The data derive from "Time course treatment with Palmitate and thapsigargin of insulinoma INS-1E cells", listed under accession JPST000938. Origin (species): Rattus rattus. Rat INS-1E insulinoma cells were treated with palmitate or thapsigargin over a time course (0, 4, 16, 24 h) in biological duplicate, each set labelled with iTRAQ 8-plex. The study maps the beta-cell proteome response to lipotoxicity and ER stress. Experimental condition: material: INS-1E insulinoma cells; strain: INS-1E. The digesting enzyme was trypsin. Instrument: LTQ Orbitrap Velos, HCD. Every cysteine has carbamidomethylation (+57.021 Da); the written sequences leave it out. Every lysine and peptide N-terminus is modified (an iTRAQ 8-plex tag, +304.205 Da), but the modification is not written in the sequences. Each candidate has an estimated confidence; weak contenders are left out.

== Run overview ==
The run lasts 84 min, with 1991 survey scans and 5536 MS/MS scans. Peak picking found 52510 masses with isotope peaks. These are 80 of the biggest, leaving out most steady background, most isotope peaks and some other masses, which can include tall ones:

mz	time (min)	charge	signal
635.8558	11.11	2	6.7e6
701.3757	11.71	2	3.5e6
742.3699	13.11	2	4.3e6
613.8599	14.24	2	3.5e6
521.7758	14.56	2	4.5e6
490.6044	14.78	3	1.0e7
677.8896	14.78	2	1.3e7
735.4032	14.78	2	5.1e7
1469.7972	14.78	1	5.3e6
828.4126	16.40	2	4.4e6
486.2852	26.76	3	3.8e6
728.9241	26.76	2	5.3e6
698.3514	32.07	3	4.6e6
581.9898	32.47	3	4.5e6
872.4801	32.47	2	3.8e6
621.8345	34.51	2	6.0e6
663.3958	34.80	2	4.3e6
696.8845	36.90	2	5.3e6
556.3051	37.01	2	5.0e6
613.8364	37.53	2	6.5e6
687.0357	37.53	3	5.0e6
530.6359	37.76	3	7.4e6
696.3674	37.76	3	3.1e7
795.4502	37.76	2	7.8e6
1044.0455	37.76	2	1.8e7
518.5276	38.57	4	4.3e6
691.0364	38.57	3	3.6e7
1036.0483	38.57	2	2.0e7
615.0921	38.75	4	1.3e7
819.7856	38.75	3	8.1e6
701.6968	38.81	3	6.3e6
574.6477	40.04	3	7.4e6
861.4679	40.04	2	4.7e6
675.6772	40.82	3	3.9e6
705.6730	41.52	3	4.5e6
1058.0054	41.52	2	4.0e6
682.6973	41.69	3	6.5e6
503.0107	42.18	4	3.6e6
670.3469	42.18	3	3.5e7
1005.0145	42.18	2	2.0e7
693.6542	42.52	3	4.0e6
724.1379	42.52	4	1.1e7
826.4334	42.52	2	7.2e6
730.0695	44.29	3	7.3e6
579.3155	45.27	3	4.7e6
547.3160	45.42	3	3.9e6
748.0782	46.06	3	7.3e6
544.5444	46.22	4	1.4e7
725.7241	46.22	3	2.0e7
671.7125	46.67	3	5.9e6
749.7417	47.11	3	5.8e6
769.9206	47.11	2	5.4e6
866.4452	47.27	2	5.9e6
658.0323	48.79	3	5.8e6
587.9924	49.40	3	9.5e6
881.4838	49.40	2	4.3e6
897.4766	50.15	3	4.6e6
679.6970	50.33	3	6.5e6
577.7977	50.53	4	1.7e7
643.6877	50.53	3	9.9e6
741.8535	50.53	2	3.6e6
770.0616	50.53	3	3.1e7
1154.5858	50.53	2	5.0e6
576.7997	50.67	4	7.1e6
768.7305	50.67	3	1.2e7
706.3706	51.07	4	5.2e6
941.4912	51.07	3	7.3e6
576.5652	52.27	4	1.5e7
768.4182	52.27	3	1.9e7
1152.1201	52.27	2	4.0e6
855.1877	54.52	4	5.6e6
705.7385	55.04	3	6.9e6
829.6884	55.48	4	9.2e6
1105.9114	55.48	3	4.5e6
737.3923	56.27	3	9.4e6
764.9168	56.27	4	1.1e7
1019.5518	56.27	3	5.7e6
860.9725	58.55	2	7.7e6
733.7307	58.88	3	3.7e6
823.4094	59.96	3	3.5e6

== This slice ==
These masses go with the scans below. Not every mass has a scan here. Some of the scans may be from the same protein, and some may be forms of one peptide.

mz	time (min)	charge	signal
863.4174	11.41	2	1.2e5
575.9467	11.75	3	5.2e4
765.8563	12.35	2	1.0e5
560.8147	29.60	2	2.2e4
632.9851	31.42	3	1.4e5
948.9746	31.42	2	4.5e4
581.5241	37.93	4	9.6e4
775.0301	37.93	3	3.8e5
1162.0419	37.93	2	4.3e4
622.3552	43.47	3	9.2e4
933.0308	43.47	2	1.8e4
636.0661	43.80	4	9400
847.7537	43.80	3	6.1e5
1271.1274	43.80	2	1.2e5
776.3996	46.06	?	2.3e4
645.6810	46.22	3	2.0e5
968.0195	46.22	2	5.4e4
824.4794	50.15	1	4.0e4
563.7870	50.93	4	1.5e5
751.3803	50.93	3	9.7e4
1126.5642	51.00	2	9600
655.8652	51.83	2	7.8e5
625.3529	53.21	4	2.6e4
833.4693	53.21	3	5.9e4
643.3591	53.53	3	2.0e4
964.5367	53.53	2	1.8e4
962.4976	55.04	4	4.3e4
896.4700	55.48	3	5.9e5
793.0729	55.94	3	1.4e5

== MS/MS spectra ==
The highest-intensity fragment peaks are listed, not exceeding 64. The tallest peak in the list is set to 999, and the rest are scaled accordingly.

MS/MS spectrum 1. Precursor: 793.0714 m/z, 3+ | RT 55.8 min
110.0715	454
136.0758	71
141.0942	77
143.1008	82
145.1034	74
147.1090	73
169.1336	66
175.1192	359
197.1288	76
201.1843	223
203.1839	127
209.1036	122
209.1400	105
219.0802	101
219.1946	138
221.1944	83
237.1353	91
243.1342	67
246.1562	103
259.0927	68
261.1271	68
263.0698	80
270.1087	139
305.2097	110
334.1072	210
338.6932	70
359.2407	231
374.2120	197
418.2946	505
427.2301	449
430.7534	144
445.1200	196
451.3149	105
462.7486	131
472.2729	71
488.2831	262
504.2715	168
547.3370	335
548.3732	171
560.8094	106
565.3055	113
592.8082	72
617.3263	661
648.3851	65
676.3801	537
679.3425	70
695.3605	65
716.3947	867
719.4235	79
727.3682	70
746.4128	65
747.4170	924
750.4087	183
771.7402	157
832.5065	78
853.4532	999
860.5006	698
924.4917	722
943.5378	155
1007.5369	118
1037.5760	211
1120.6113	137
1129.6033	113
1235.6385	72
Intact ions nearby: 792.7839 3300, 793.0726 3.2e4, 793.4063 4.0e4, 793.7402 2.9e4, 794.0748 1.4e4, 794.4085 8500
Peak labels: y1 = 175.1192, y2 = 246.1562, y3 = 359.2407, y4 = 488.2831, y5 = 617.3263, y6 = 716.3947, y7 = 853.4532, y7++ = 427.2301, y8 = 924.4917, y8++ = 462.7486, y9 = 1037.5760, y10++ = 592.8082, b1 = 418.2946, b2 = 547.3370, b3 = 676.3801, b4 = 747.4170, b5 = 860.5006, b6 = 1007.5369, y10-CH4SO = 1120.6113, y10-CH4SO++ = 560.8094, y11-CH4SO = 1235.6385, b6-CH4SO = 943.5378, b8-CH4SO = 1129.6033, a3 = 648.3851, a4 = 719.4235, a5 = 832.5065, prec-CH4SO+++ = 771.7402, internal AH = 209.1036, internal HV-CO = 209.1400, internal M[+15.9949]A = 219.0802, internal HV = 237.1353, internal EL = 243.1342, internal EE = 259.0927, internal LM[+15.9949] = 261.1271, internal DM[+15.9949] = 263.0698, internal M[+15.9949]AD = 334.1072, immonium H = 110.0715, intact tag = 305.2097
Ranking: {"LEEALM[+15.9949]ADM[+15.9949]LAHVEELAR": "99%"}
From: Methyl-CpG binding domain protein 3 (Mbd3, F7EY92, Rattus norvegicus)

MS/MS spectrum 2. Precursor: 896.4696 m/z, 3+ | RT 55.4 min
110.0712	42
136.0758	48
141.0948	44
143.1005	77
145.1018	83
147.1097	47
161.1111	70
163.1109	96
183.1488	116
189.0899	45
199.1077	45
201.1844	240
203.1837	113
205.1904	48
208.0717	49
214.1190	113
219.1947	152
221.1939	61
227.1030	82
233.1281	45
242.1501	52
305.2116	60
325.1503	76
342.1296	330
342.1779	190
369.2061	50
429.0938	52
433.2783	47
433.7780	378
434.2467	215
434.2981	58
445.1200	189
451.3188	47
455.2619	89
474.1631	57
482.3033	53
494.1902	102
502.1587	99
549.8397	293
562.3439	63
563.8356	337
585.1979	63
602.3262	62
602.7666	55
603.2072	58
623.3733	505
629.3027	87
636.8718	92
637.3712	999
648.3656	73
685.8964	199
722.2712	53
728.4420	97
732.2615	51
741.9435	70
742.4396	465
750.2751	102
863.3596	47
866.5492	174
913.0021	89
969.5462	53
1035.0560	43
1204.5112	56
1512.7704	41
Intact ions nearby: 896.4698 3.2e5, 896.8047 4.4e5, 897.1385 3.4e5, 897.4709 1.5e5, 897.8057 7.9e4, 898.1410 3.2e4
Peak labels: nothing assigned
Ranking: not identified

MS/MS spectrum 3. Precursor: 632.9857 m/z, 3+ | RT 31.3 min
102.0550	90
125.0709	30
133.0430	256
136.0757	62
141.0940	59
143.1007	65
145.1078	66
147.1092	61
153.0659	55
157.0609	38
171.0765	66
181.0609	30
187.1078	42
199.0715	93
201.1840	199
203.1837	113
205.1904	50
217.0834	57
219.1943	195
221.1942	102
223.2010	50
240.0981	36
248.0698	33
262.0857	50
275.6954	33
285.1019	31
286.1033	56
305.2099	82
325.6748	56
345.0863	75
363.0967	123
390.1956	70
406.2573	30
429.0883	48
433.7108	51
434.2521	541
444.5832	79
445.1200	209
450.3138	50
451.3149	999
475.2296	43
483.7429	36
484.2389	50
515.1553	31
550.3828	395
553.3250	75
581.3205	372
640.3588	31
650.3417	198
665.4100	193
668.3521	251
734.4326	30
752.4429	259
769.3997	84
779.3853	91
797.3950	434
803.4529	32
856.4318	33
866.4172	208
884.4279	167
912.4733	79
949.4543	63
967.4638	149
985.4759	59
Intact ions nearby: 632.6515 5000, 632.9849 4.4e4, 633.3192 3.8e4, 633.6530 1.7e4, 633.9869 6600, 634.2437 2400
Peak labels: y1 = 451.3149, y2 = 550.3828, y2++ = 275.6954, y3 = 665.4100, y4 = 752.4429, y5 = 912.4733, b1 = 434.2521, b2 = 581.3205, b3 = 668.3521, b4 = 797.3950, b5 = 884.4279, b6 = 985.4759, y4-H2O = 734.4326, b3-H2O = 650.3417, b4-H2O = 779.3853, b5-H2O = 866.4172, b6-H2O = 967.4638, a1 = 406.2573, a2 = 553.3250, a3 = 640.3588, a4 = 769.3997, a5 = 856.4318, internal SE-H2O = 199.0715, internal SE = 217.0834, internal CS = 248.0698, internal TC = 262.0857, internal CSD-H2O = 345.0863, internal CSD = 363.0967, immonium E = 102.0550, immonium C(cam) = 133.0430, intact tag = 305.2099
Ranking: {"EFSESTCSDVK": "99%"}
From: AT hook containing transcription factor 1 (Ahctf1, A0A0G2K160, Rattus norvegicus)

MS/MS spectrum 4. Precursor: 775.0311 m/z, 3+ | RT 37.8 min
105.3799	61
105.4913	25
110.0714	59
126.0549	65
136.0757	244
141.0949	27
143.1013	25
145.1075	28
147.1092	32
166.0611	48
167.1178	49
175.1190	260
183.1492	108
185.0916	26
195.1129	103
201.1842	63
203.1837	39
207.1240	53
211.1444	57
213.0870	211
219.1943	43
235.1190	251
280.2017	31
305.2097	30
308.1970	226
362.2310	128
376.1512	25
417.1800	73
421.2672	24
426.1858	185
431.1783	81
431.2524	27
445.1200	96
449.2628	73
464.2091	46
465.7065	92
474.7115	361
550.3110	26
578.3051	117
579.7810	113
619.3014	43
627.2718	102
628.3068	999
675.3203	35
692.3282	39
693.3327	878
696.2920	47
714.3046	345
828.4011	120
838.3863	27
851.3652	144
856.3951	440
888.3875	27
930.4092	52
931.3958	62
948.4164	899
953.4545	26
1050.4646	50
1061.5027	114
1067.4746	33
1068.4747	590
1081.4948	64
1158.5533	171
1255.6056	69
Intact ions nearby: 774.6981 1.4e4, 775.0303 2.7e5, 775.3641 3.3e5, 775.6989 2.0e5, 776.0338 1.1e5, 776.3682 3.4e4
Peak labels: y1 = 175.1190, y4 = 464.2091, y5 = 627.2718, y6 = 714.3046, y7 = 851.3652, y7++ = 426.1858, y8 = 948.4164, y8++ = 474.7115, y9 = 1061.5027, y10 = 1158.5533, y10++ = 579.7810, y11 = 1255.6056, y11++ = 628.3068, b1 = 362.2310, b2 = 449.2628, b3 = 578.3051, b4 = 693.3327, b5 = 856.3951, b6 = 953.4545, b7 = 1068.4747, y6-H2O = 696.2920, y7-H2O++ = 417.1800, y8-NH3 = 931.3958, y8-H2O++ = 465.7065, y11-H2O++ = 619.3014, b2-H2O = 431.2524, b4-H2O = 675.3203, b5-H2O = 838.3863, b7-H2O = 1050.4646, a2 = 421.2672, a3 = 550.3110, a5 = 828.4011, internal PP-CO = 167.1178, internal PL-CO = 183.1492, internal PD-CO = 185.0916, internal PP = 195.1129, internal PH-CO = 207.1240, internal PL = 211.1444, internal PD = 213.0870, internal PH = 235.1190, internal PPL = 308.1970, internal DYP = 376.1512, immonium H = 110.0714, immonium Y = 136.0757, intact tag = 305.2097
Ranking: {"GSEDYPDPPLPHSYSSDR": "99%"}
From: Sorbin and SH3 domain-containing protein 2 (Sorbs2, O35413, Rattus norvegicus)

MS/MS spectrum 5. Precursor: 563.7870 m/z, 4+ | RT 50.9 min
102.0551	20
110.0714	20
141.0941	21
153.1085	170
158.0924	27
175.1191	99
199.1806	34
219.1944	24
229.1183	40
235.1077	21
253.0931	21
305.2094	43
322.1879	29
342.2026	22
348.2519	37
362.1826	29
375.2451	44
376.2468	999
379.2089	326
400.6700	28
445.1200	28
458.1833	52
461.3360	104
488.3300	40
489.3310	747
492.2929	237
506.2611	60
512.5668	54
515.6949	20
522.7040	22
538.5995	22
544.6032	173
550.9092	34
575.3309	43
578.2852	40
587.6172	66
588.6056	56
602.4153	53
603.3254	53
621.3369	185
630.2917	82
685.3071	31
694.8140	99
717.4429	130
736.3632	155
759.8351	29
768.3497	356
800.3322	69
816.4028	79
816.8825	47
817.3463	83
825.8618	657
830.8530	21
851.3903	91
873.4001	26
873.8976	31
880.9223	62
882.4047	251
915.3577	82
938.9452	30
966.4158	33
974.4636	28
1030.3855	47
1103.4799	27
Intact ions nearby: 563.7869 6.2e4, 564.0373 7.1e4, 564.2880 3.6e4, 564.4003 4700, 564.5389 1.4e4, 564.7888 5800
Peak labels: y1 = 175.1191, y2 = 322.1879, y3 = 379.2089, y4 = 492.2929, y5 = 621.3369, y6 = 736.3632, y7 = 851.3903, y8 = 966.4158, y9 = 1103.4799, y10++ = 630.2917, y11++ = 694.8140, y12++ = 768.3497, y12+++ = 512.5668, y13++ = 825.8618, y13+++ = 550.9092, y14++ = 882.4047, y14+++ = 588.6056, y15++ = 938.9452, b1 = 376.2468, b2 = 489.3310, b3 = 602.4153, b4 = 717.4429, b7++ = 575.3309, b10+++ = 506.2611, b11++ = 816.4028, b11+++ = 544.6032, b12++ = 880.9223, b12+++ = 587.6172, y1-NH3 = 158.0924, y3-NH3 = 362.1826, y5-H2O = 603.3254, y12-NH3++ = 759.8351, y13-NH3++ = 817.3463, y14-H2O++ = 873.4001, y14-NH3++ = 873.8976, a1 = 348.2519, a2 = 461.3360, internal LD = 229.1183, internal HD = 253.0931, internal LLD = 342.2026, immonium E = 102.0551, immonium H = 110.0714, intact tag = 305.2094
Ranking: {"ALLDFERHDDDELGFR": "99%"}
From: Small G protein signaling modulator 3 (Sgsm3, Q6P6R7, Rattus norvegicus)

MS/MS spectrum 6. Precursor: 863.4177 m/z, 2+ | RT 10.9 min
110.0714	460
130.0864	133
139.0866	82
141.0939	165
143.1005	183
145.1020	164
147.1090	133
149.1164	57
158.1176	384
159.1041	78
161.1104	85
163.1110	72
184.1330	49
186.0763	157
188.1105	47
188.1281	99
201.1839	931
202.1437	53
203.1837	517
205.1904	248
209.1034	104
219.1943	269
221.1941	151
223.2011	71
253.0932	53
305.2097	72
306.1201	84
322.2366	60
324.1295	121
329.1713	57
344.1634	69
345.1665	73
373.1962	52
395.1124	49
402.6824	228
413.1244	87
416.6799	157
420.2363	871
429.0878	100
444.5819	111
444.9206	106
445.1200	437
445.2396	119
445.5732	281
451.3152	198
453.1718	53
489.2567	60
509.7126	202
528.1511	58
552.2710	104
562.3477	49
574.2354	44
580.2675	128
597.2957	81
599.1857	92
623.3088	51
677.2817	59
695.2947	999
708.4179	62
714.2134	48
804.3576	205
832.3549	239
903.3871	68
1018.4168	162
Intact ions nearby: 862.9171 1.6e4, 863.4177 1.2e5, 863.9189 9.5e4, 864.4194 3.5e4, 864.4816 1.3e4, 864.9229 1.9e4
Peak labels: y1 = 451.3152, y3 = 708.4179, b1 = 420.2363, b2 = 580.2675, b3 = 695.2947, b4 = 832.3549, b4++ = 416.6799, b5 = 903.3871, b6 = 1018.4168, b6++ = 509.7126, b7++ = 574.2354, y2-NH3 = 562.3477, b3-H2O = 677.2817, a2 = 552.2710, a4 = 804.3576, internal DHA = 324.1295, internal CDH = 413.1244, internal HADE = 453.1718, immonium H = 110.0714, intact tag = 305.2097
Ranking: {"DCDHADEQK": "99%"}
From: CCHC-type zinc finger nucleic acid binding protein (Cnbp, P62634, Rattus norvegicus)

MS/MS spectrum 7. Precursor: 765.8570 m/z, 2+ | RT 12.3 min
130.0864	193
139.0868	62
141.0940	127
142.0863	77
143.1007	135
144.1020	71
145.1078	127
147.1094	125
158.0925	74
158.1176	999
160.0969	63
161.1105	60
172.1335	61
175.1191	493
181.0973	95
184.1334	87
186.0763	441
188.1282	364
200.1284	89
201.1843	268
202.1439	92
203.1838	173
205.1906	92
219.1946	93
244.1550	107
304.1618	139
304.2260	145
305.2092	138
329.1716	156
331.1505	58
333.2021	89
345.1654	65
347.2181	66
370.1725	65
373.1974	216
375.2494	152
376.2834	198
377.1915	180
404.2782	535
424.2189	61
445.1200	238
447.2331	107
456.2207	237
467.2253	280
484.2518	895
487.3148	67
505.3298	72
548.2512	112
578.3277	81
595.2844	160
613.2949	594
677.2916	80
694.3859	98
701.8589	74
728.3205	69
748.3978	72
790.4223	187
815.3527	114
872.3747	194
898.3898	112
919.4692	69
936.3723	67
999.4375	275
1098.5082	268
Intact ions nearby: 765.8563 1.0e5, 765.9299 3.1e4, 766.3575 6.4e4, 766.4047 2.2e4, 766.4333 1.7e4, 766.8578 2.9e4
Peak labels: y1 = 175.1191, y2 = 304.1618, y4 = 548.2512, y5 = 677.2916, b1 = 404.2782, b2 = 505.3298, y1-NH3 = 158.0925, y4-CH4SO = 484.2518, y5-CH4SO = 613.2949, y6-CH4SO = 728.3205, y7-CH4SO = 815.3527, b2-H2O = 487.3148, b5-CH4SO = 790.4223, b6-CH4SO = 919.4692, a1 = 376.2834, intact tag = 305.2092
Ranking: {"VTM[+15.9949]SDEPM[+15.9949]ER": "99%"}
From: Consortin, connexin sorting protein (Cnst, A0A8I5ZKG8, Rattus norvegicus)

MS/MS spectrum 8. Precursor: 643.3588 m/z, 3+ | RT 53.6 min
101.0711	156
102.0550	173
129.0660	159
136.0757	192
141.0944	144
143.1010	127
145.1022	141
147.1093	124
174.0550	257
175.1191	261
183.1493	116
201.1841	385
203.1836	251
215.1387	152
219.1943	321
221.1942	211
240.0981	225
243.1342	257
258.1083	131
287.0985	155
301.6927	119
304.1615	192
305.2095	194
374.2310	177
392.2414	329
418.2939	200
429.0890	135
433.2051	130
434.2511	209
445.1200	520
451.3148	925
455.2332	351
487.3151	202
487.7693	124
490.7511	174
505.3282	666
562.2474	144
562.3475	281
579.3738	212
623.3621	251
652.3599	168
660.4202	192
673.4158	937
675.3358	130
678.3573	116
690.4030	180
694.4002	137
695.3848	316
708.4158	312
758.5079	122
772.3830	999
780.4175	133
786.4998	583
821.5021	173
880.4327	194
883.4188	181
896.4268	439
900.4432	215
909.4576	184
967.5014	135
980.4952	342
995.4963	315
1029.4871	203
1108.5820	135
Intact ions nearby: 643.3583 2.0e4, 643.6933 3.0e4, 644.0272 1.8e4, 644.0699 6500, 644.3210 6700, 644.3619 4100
Peak labels: y1 = 175.1191, y2 = 304.1615, y3 = 433.2051, y4 = 562.2474, y5 = 675.3358, y6 = 772.3830, y7 = 900.4432, y8 = 1029.4871, b1 = 392.2414, b2 = 505.3282, b4 = 673.4158, b5 = 786.4998, y7-NH3 = 883.4188, b2-H2O = 487.3151, a5 = 758.5079, internal PAIIEQ = 652.3599, immonium Q = 101.0711, immonium E = 102.0550, intact tag = 305.2095
Ranking: {"SIPAIIEQPLEEER": "99%"}
From: Intraflagellar transport protein 70B (Ift70b, B2RYD6, Rattus norvegicus)

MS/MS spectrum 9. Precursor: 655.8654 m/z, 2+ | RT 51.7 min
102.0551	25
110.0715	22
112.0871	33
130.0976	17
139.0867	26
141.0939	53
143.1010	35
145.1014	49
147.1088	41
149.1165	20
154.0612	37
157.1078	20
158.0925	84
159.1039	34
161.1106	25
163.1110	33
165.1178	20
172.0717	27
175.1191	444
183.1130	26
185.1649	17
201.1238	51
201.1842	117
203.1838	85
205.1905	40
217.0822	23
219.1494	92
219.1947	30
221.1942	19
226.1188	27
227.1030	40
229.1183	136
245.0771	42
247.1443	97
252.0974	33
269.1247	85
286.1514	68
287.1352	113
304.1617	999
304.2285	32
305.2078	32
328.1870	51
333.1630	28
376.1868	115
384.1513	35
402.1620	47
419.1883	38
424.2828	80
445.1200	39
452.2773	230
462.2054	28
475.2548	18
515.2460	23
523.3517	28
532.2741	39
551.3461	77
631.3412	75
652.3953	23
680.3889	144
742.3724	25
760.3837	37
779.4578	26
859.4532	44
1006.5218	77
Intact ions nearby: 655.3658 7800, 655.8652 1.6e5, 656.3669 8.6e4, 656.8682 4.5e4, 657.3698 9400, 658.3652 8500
Peak labels: y1 = 175.1191, y2 = 304.1617, y3 = 419.1883, y4 = 532.2741, y5 = 631.3412, y6 = 760.3837, y7 = 859.4532, b1 = 452.2773, b2 = 551.3461, b3 = 680.3889, b4 = 779.4578, y1-H2O = 157.1078, y1-NH3 = 158.0925, y2-H2O = 286.1514, y2-NH3 = 287.1352, y3-NH3 = 402.1620, y4-NH3 = 515.2460, y6-H2O = 742.3724, a1 = 424.2828, a2 = 523.3517, a3 = 652.3953, internal VE-CO = 201.1238, internal DE-CO = 217.0822, internal VE = 229.1183, internal DE = 245.0771, internal VEV = 328.1870, immonium E = 102.0551, immonium R-NH3 = 112.0871, intact tag = 305.2078
Ranking: {"FVEVLDER": "99%"}
From: Small G protein signaling modulator 3 (Sgsm3, Q6P6R7, Rattus norvegicus)

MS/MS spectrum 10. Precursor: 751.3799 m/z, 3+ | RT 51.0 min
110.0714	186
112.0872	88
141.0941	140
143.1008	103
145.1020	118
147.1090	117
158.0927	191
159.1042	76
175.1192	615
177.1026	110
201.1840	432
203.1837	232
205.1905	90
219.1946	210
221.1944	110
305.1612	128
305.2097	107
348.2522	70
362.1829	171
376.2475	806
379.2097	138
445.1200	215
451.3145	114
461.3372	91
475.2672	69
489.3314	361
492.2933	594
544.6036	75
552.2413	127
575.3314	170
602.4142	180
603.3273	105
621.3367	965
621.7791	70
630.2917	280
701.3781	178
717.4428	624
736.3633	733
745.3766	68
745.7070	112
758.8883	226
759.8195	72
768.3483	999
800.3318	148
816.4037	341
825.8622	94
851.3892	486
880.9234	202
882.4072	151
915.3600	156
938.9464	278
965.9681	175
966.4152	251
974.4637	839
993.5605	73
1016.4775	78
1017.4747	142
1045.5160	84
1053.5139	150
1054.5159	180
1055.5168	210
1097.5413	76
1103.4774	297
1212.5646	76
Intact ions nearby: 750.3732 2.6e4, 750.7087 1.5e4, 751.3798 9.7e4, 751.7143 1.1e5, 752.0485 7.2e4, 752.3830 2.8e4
Same neutral mass as scan 5, at another charge and at about the same time. Recurring here: that scan's y7, y8, y9, y10++, y12++, y13++, y14++ and y15++.
Peak labels: y1 = 175.1192, y3 = 379.2097, y4 = 492.2933, y5 = 621.3367, y6 = 736.3633, y7 = 851.3892, y8 = 966.4152, y9 = 1103.4774, y9++ = 552.2413, y10++ = 630.2917, y12++ = 768.3483, y13++ = 825.8622, y14++ = 882.4072, y15++ = 938.9464, b1 = 376.2475, b2 = 489.3314, b3 = 602.4142, b4 = 717.4428, b6 = 993.5605, b7++ = 575.3314, b9++ = 701.3781, b10++ = 758.8883, b11++ = 816.4037, b12++ = 880.9234, b14++ = 965.9681, y1-NH3 = 158.0927, y2-NH3 = 305.1612, y3-NH3 = 362.1829, y4-NH3 = 475.2672, y5-H2O = 603.3273, y10-NH3++ = 621.7791, a1 = 348.2522, a2 = 461.3372, prec-H2O+++ = 745.3766, prec-NH3+++ = 745.7070, immonium H = 110.0714, immonium R-NH3 = 112.0872, intact tag = 305.2097
Ranking: {"ALLDFERHDDDELGFR": "99%"}
From: Small G protein signaling modulator 3 (Sgsm3, Q6P6R7, Rattus norvegicus)

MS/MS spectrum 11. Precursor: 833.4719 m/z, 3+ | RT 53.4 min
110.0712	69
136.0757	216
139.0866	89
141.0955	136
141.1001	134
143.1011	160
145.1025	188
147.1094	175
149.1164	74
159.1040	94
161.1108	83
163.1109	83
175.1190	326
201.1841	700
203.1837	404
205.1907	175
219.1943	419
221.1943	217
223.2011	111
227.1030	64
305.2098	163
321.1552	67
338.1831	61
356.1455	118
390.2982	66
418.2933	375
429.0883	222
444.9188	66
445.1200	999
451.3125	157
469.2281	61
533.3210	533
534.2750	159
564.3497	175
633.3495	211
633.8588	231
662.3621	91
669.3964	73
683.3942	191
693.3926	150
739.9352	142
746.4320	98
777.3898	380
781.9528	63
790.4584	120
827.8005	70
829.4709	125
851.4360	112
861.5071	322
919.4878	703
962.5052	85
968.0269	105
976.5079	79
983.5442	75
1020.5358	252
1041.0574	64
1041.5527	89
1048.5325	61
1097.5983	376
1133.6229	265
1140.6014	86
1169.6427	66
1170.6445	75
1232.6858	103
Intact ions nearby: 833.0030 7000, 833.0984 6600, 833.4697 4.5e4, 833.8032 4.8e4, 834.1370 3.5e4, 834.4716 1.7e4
Peak labels: y1 = 175.1190, y2 = 338.1831, y4 = 564.3497, y5 = 693.3926, y7 = 919.4878, y8 = 1020.5358, y9 = 1133.6229, y10 = 1232.6858, y12++ = 861.5071, y14++ = 983.5442, y15++ = 1041.0574, b1 = 418.2933, b2 = 533.3210, b3 = 662.3621, b4 = 777.3898, b6++ = 633.8588, b7++ = 683.3942, b8++ = 739.9352, b9++ = 790.4584, b12++ = 968.0269, y2-NH3 = 321.1552, b9-NH3++ = 781.9528, a1 = 390.2982, prec-NH3+++ = 827.8005, internal PE = 227.1030, internal PEE = 356.1455, internal PEEL = 469.2281, immonium Y = 136.0757, intact tag = 305.2098, y15++ iso1 = 1041.5527
Ranking: {"LDEDGKVLTPEELLYR": "99%"}
From: Small G protein signaling modulator 3 (Sgsm3, Q6P6R7, Rattus norvegicus)

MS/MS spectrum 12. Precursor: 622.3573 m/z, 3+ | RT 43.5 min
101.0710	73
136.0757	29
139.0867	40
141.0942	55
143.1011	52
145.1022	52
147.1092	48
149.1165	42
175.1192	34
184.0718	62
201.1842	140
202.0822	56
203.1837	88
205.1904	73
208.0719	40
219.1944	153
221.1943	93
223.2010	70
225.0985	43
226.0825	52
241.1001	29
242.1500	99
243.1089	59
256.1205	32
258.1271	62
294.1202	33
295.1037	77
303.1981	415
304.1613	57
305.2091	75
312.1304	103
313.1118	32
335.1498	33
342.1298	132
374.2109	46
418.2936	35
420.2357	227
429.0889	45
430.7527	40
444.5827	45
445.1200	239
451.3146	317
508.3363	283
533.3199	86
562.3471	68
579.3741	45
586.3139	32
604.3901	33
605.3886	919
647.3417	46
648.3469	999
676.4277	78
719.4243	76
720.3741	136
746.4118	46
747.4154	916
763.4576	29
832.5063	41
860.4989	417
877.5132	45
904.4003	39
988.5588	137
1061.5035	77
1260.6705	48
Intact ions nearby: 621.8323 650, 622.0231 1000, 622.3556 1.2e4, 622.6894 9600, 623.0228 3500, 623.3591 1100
Peak labels: y1 = 451.3146, y2 = 508.3363, y3 = 605.3886, y3++ = 303.1981, y4 = 676.4277, y5 = 763.4576, b1 = 420.2357, b2 = 533.3199, b3 = 648.3469, b4 = 747.4154, b5 = 860.4989, b6 = 988.5588, b9 = 1260.6705, a4 = 719.4243, a5 = 832.5063, internal NS-H2O = 184.0718, internal NS = 202.0822, internal LQ = 242.1500, internal QN = 243.1089, immonium Q = 101.0710, intact tag = 305.2091
Ranking: {"DLDVLQNSAPGK": "99%"}
From: Centromere protein Q (Cenpq, Q66H02, Rattus norvegicus)

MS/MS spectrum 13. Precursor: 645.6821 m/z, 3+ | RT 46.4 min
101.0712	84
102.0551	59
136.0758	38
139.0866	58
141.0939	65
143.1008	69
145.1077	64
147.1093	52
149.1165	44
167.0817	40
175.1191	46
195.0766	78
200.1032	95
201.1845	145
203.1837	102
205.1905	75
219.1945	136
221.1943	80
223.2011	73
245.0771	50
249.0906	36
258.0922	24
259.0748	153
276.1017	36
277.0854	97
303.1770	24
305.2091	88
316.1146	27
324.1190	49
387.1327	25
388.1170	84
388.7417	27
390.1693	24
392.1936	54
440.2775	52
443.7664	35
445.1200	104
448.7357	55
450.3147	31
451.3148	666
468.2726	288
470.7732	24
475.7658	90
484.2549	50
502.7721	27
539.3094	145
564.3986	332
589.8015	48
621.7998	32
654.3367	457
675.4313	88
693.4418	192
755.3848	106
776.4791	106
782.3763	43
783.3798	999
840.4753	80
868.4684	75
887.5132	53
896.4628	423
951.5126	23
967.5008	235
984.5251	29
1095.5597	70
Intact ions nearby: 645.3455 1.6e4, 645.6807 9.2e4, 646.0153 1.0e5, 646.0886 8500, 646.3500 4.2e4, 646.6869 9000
Peak labels: y1 = 451.3148, y2 = 564.3986, y3 = 693.4418, y4 = 840.4753, b1 = 468.2726, b2 = 539.3094, b3 = 654.3367, b4 = 783.3798, b5 = 896.4628, b6 = 967.5008, b7 = 1095.5597, y3-H2O = 675.4313, y4-CH4SO = 776.4791, y5-NH3 = 951.5126, y5-H2O++ = 475.7658, a1 = 440.2775, a4 = 755.3848, a5 = 868.4684, internal AQ = 200.1032, internal DE = 245.0771, internal M[+15.9949]E-CO = 249.0906, internal M[+15.9949]E-H2O = 259.0748, internal QM[+15.9949] = 276.1017, internal M[+15.9949]E = 277.0854, internal ADE = 316.1146, internal M[+15.9949]EL = 390.1693, immonium Q = 101.0712, immonium E = 102.0551, immonium Y = 136.0758, intact tag = 305.2091
Ranking: {"YADELAQM[+15.9949]ELK": "99%"}
From: Tax1-binding protein 1 homolog (Tax1bp1, Q66HA4, Rattus norvegicus)

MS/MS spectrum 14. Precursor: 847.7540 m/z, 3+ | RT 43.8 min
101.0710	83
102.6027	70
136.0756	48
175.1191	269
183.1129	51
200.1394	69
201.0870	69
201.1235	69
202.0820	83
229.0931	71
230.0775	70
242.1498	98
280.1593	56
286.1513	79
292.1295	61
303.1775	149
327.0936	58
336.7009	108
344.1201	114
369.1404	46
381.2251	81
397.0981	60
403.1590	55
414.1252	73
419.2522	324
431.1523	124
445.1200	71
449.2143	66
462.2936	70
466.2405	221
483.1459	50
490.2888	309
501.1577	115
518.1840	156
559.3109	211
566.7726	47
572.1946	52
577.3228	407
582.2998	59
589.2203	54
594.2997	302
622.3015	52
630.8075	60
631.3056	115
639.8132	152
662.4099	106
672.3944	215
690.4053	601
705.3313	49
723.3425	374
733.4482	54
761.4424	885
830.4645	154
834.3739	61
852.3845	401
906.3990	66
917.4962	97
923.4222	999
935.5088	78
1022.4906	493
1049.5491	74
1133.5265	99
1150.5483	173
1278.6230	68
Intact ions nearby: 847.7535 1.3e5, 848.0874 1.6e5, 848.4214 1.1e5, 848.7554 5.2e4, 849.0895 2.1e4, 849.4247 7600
Peak labels: y1 = 175.1191, y2 = 303.1775, y3 = 466.2405, y4 = 594.2997, y5 = 723.3425, y6 = 852.3845, y7 = 923.4222, y8 = 1022.4906, y9 = 1150.5483, b1 = 419.2522, b2 = 490.2888, b3 = 577.3228, b4 = 690.4053, b5 = 761.4424, b7 = 935.5088, b8 = 1049.5491, b10 = 1278.6230, y2-NH3 = 286.1513, y3-NH3 = 449.2143, y5-H2O = 705.3313, y6-H2O = 834.3739, y7-NH3 = 906.3990, y9-NH3 = 1133.5265, y9-H2O++ = 566.7726, b3-H2O = 559.3109, b4-H2O = 672.3944, b6-H2O = 830.4645, b7-H2O = 917.4962, a2 = 462.2936, a4 = 662.4099, a5 = 733.4482, internal SL-H2O = 183.1129, internal AE = 201.0870, internal SL = 201.1235, internal SN = 202.0820, internal NN = 229.0931, internal ND = 230.0775, internal LQ = 242.1498, internal QY = 292.1295, internal NND = 344.1201, internal SSNN = 403.1590, internal SNND = 431.1523, immonium Q = 101.0710, immonium Y = 136.0756
Ranking: {"NASLASSNNDLQVAEEQYQR": "99%"}
From: Golgin A3 (Golga3, D3ZLD5, Rattus norvegicus)

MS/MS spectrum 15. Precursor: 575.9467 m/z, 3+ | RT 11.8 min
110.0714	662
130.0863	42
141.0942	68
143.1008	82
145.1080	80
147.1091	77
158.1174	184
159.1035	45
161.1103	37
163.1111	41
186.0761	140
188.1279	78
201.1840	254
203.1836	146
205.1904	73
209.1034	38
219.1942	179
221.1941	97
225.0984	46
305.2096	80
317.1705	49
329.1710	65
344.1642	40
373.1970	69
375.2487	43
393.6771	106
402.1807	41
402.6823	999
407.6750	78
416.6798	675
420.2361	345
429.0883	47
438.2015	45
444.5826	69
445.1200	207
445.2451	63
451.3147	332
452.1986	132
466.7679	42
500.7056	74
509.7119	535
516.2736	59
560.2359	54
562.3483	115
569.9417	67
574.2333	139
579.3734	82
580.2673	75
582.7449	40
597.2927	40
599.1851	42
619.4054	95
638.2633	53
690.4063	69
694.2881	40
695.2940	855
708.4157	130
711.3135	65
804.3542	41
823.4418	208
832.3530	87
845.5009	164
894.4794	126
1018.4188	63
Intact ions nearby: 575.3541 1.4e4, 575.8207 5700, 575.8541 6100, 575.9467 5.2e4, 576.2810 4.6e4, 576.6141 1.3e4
The same neutral mass as scan 6, in a different charge state. Recurring here: scan 6's b3, b4, b4++, b6, b6++, b7++, y1 and y3.
Peak labels: y1 = 451.3147, y2 = 579.3734, y3 = 708.4157, y4 = 823.4418, y5 = 894.4794, y6++ = 516.2736, b1 = 420.2361, b2 = 580.2673, b3 = 695.2940, b4 = 832.3530, b4++ = 416.6798, b5++ = 452.1986, b6 = 1018.4188, b6++ = 509.7119, b7++ = 574.2333, b8++ = 638.2633, y2-NH3 = 562.3483, y3-H2O = 690.4063, b4-H2O++ = 407.6750, b6-H2O++ = 500.7056, a4 = 804.3542, prec-H2O+++ = 569.9417, internal HA = 209.1034, immonium H = 110.0714, intact tag = 305.2096
Ranking: {"DCDHADEQK": "99%"}
From: CCHC-type zinc finger nucleic acid binding protein (Cnbp, P62634, Rattus norvegicus)

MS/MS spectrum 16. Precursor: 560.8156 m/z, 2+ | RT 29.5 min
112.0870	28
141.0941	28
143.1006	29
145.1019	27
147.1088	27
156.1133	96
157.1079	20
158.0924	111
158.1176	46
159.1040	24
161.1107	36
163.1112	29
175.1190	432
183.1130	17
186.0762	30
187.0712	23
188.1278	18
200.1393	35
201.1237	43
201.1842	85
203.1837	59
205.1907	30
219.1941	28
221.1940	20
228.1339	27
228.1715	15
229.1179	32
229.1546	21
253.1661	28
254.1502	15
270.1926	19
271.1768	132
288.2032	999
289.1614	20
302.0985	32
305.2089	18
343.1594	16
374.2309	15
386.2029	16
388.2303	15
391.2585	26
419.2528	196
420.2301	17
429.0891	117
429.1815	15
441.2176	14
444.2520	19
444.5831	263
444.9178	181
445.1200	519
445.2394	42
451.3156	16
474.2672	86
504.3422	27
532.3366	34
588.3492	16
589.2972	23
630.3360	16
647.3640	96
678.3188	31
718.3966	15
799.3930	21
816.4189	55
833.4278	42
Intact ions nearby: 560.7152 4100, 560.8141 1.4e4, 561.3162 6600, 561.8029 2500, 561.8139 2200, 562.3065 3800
Peak labels: y1 = 175.1190, y2 = 288.2032, y4 = 474.2672, y5 = 589.2972, b1 = 419.2528, b2 = 532.3366, b3 = 647.3640, b4 = 718.3966, b5 = 833.4278, y1-H2O = 157.1079, y1-NH3 = 158.0924, y2-H2O = 270.1926, y2-NH3 = 271.1768, y3-NH3 = 386.2029, y4-NH3++ = 229.1179, b3-NH3 = 630.3360, b5-NH3 = 816.4189, a1 = 391.2585, a2 = 504.3422, internal DA = 187.0712, internal DAD = 302.0985, immonium R-NH3 = 112.0870, intact tag = 305.2089
Ranking: {"NLDADLR": "99%"}
From: RNA binding motif protein 15B (Rbm15b, A0ABK0LX55, Rattus norvegicus)

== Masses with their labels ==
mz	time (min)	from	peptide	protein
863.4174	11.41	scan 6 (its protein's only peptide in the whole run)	DCDHADEQK	Cnbp (rests on one peptide)
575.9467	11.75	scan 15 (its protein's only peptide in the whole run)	DCDHADEQK	Cnbp (rests on one peptide)
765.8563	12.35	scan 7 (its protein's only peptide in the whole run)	VTM[+15.9949]SDEPM[+15.9949]ER	Cnst (rests on one peptide)
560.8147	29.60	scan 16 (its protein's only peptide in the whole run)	NLDADLR	Rbm15b (rests on one peptide)
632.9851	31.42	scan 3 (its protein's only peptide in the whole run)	EFSESTCSDVK	Ahctf1 (rests on one peptide)
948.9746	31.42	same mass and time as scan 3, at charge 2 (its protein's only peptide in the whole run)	EFSESTCSDVK	Ahctf1 (rests on one peptide)
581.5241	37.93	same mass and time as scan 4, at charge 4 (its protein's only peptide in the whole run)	GSEDYPDPPLPHSYSSDR	Sorbs2 (rests on one peptide)
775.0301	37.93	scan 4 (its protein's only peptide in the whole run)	GSEDYPDPPLPHSYSSDR	Sorbs2 (rests on one peptide)
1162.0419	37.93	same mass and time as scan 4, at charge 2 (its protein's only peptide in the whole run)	GSEDYPDPPLPHSYSSDR	Sorbs2 (rests on one peptide)
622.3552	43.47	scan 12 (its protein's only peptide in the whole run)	DLDVLQNSAPGK	Cenpq (rests on one peptide)
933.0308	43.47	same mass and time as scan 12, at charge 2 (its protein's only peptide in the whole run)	DLDVLQNSAPGK	Cenpq (rests on one peptide)
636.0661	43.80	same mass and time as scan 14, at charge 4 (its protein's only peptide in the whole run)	NASLASSNNDLQVAEEQYQR	Golga3 (rests on one peptide)
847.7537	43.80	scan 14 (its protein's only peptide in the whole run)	NASLASSNNDLQVAEEQYQR	Golga3 (rests on one peptide)
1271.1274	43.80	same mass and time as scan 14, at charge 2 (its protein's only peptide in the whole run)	NASLASSNNDLQVAEEQYQR	Golga3 (rests on one peptide)
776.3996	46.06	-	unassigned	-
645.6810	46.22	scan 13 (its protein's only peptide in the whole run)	YADELAQM[+15.9949]ELK	Tax1bp1 (rests on one peptide)
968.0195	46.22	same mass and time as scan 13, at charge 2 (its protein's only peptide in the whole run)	YADELAQM[+15.9949]ELK	Tax1bp1 (rests on one peptide)
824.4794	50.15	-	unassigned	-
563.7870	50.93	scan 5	ALLDFERHDDDELGFR	Sgsm3
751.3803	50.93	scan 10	ALLDFERHDDDELGFR	Sgsm3
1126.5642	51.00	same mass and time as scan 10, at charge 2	ALLDFERHDDDELGFR	Sgsm3
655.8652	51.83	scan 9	FVEVLDER	Sgsm3
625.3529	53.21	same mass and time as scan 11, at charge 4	LDEDGKVLTPEELLYR	Sgsm3
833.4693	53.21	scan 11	LDEDGKVLTPEELLYR	Sgsm3
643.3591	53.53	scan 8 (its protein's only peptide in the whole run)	SIPAIIEQPLEEER	Ift70b (rests on one peptide)
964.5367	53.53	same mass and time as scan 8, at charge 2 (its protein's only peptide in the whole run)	SIPAIIEQPLEEER	Ift70b (rests on one peptide)
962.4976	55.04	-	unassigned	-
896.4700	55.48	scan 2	unassigned	-
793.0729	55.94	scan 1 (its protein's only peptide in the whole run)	LEEALM[+15.9949]ADM[+15.9949]LAHVEELAR	Mbd3 (rests on one peptide)

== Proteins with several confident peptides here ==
- Scans 5, 9, 10 and 11: 3 peptides of Small G protein signaling modulator 3 (Sgsm3, Q6P6R7, Rattus norvegicus). These scans cover residues 486-501, 532-539 and 618-633 of its 749 residues.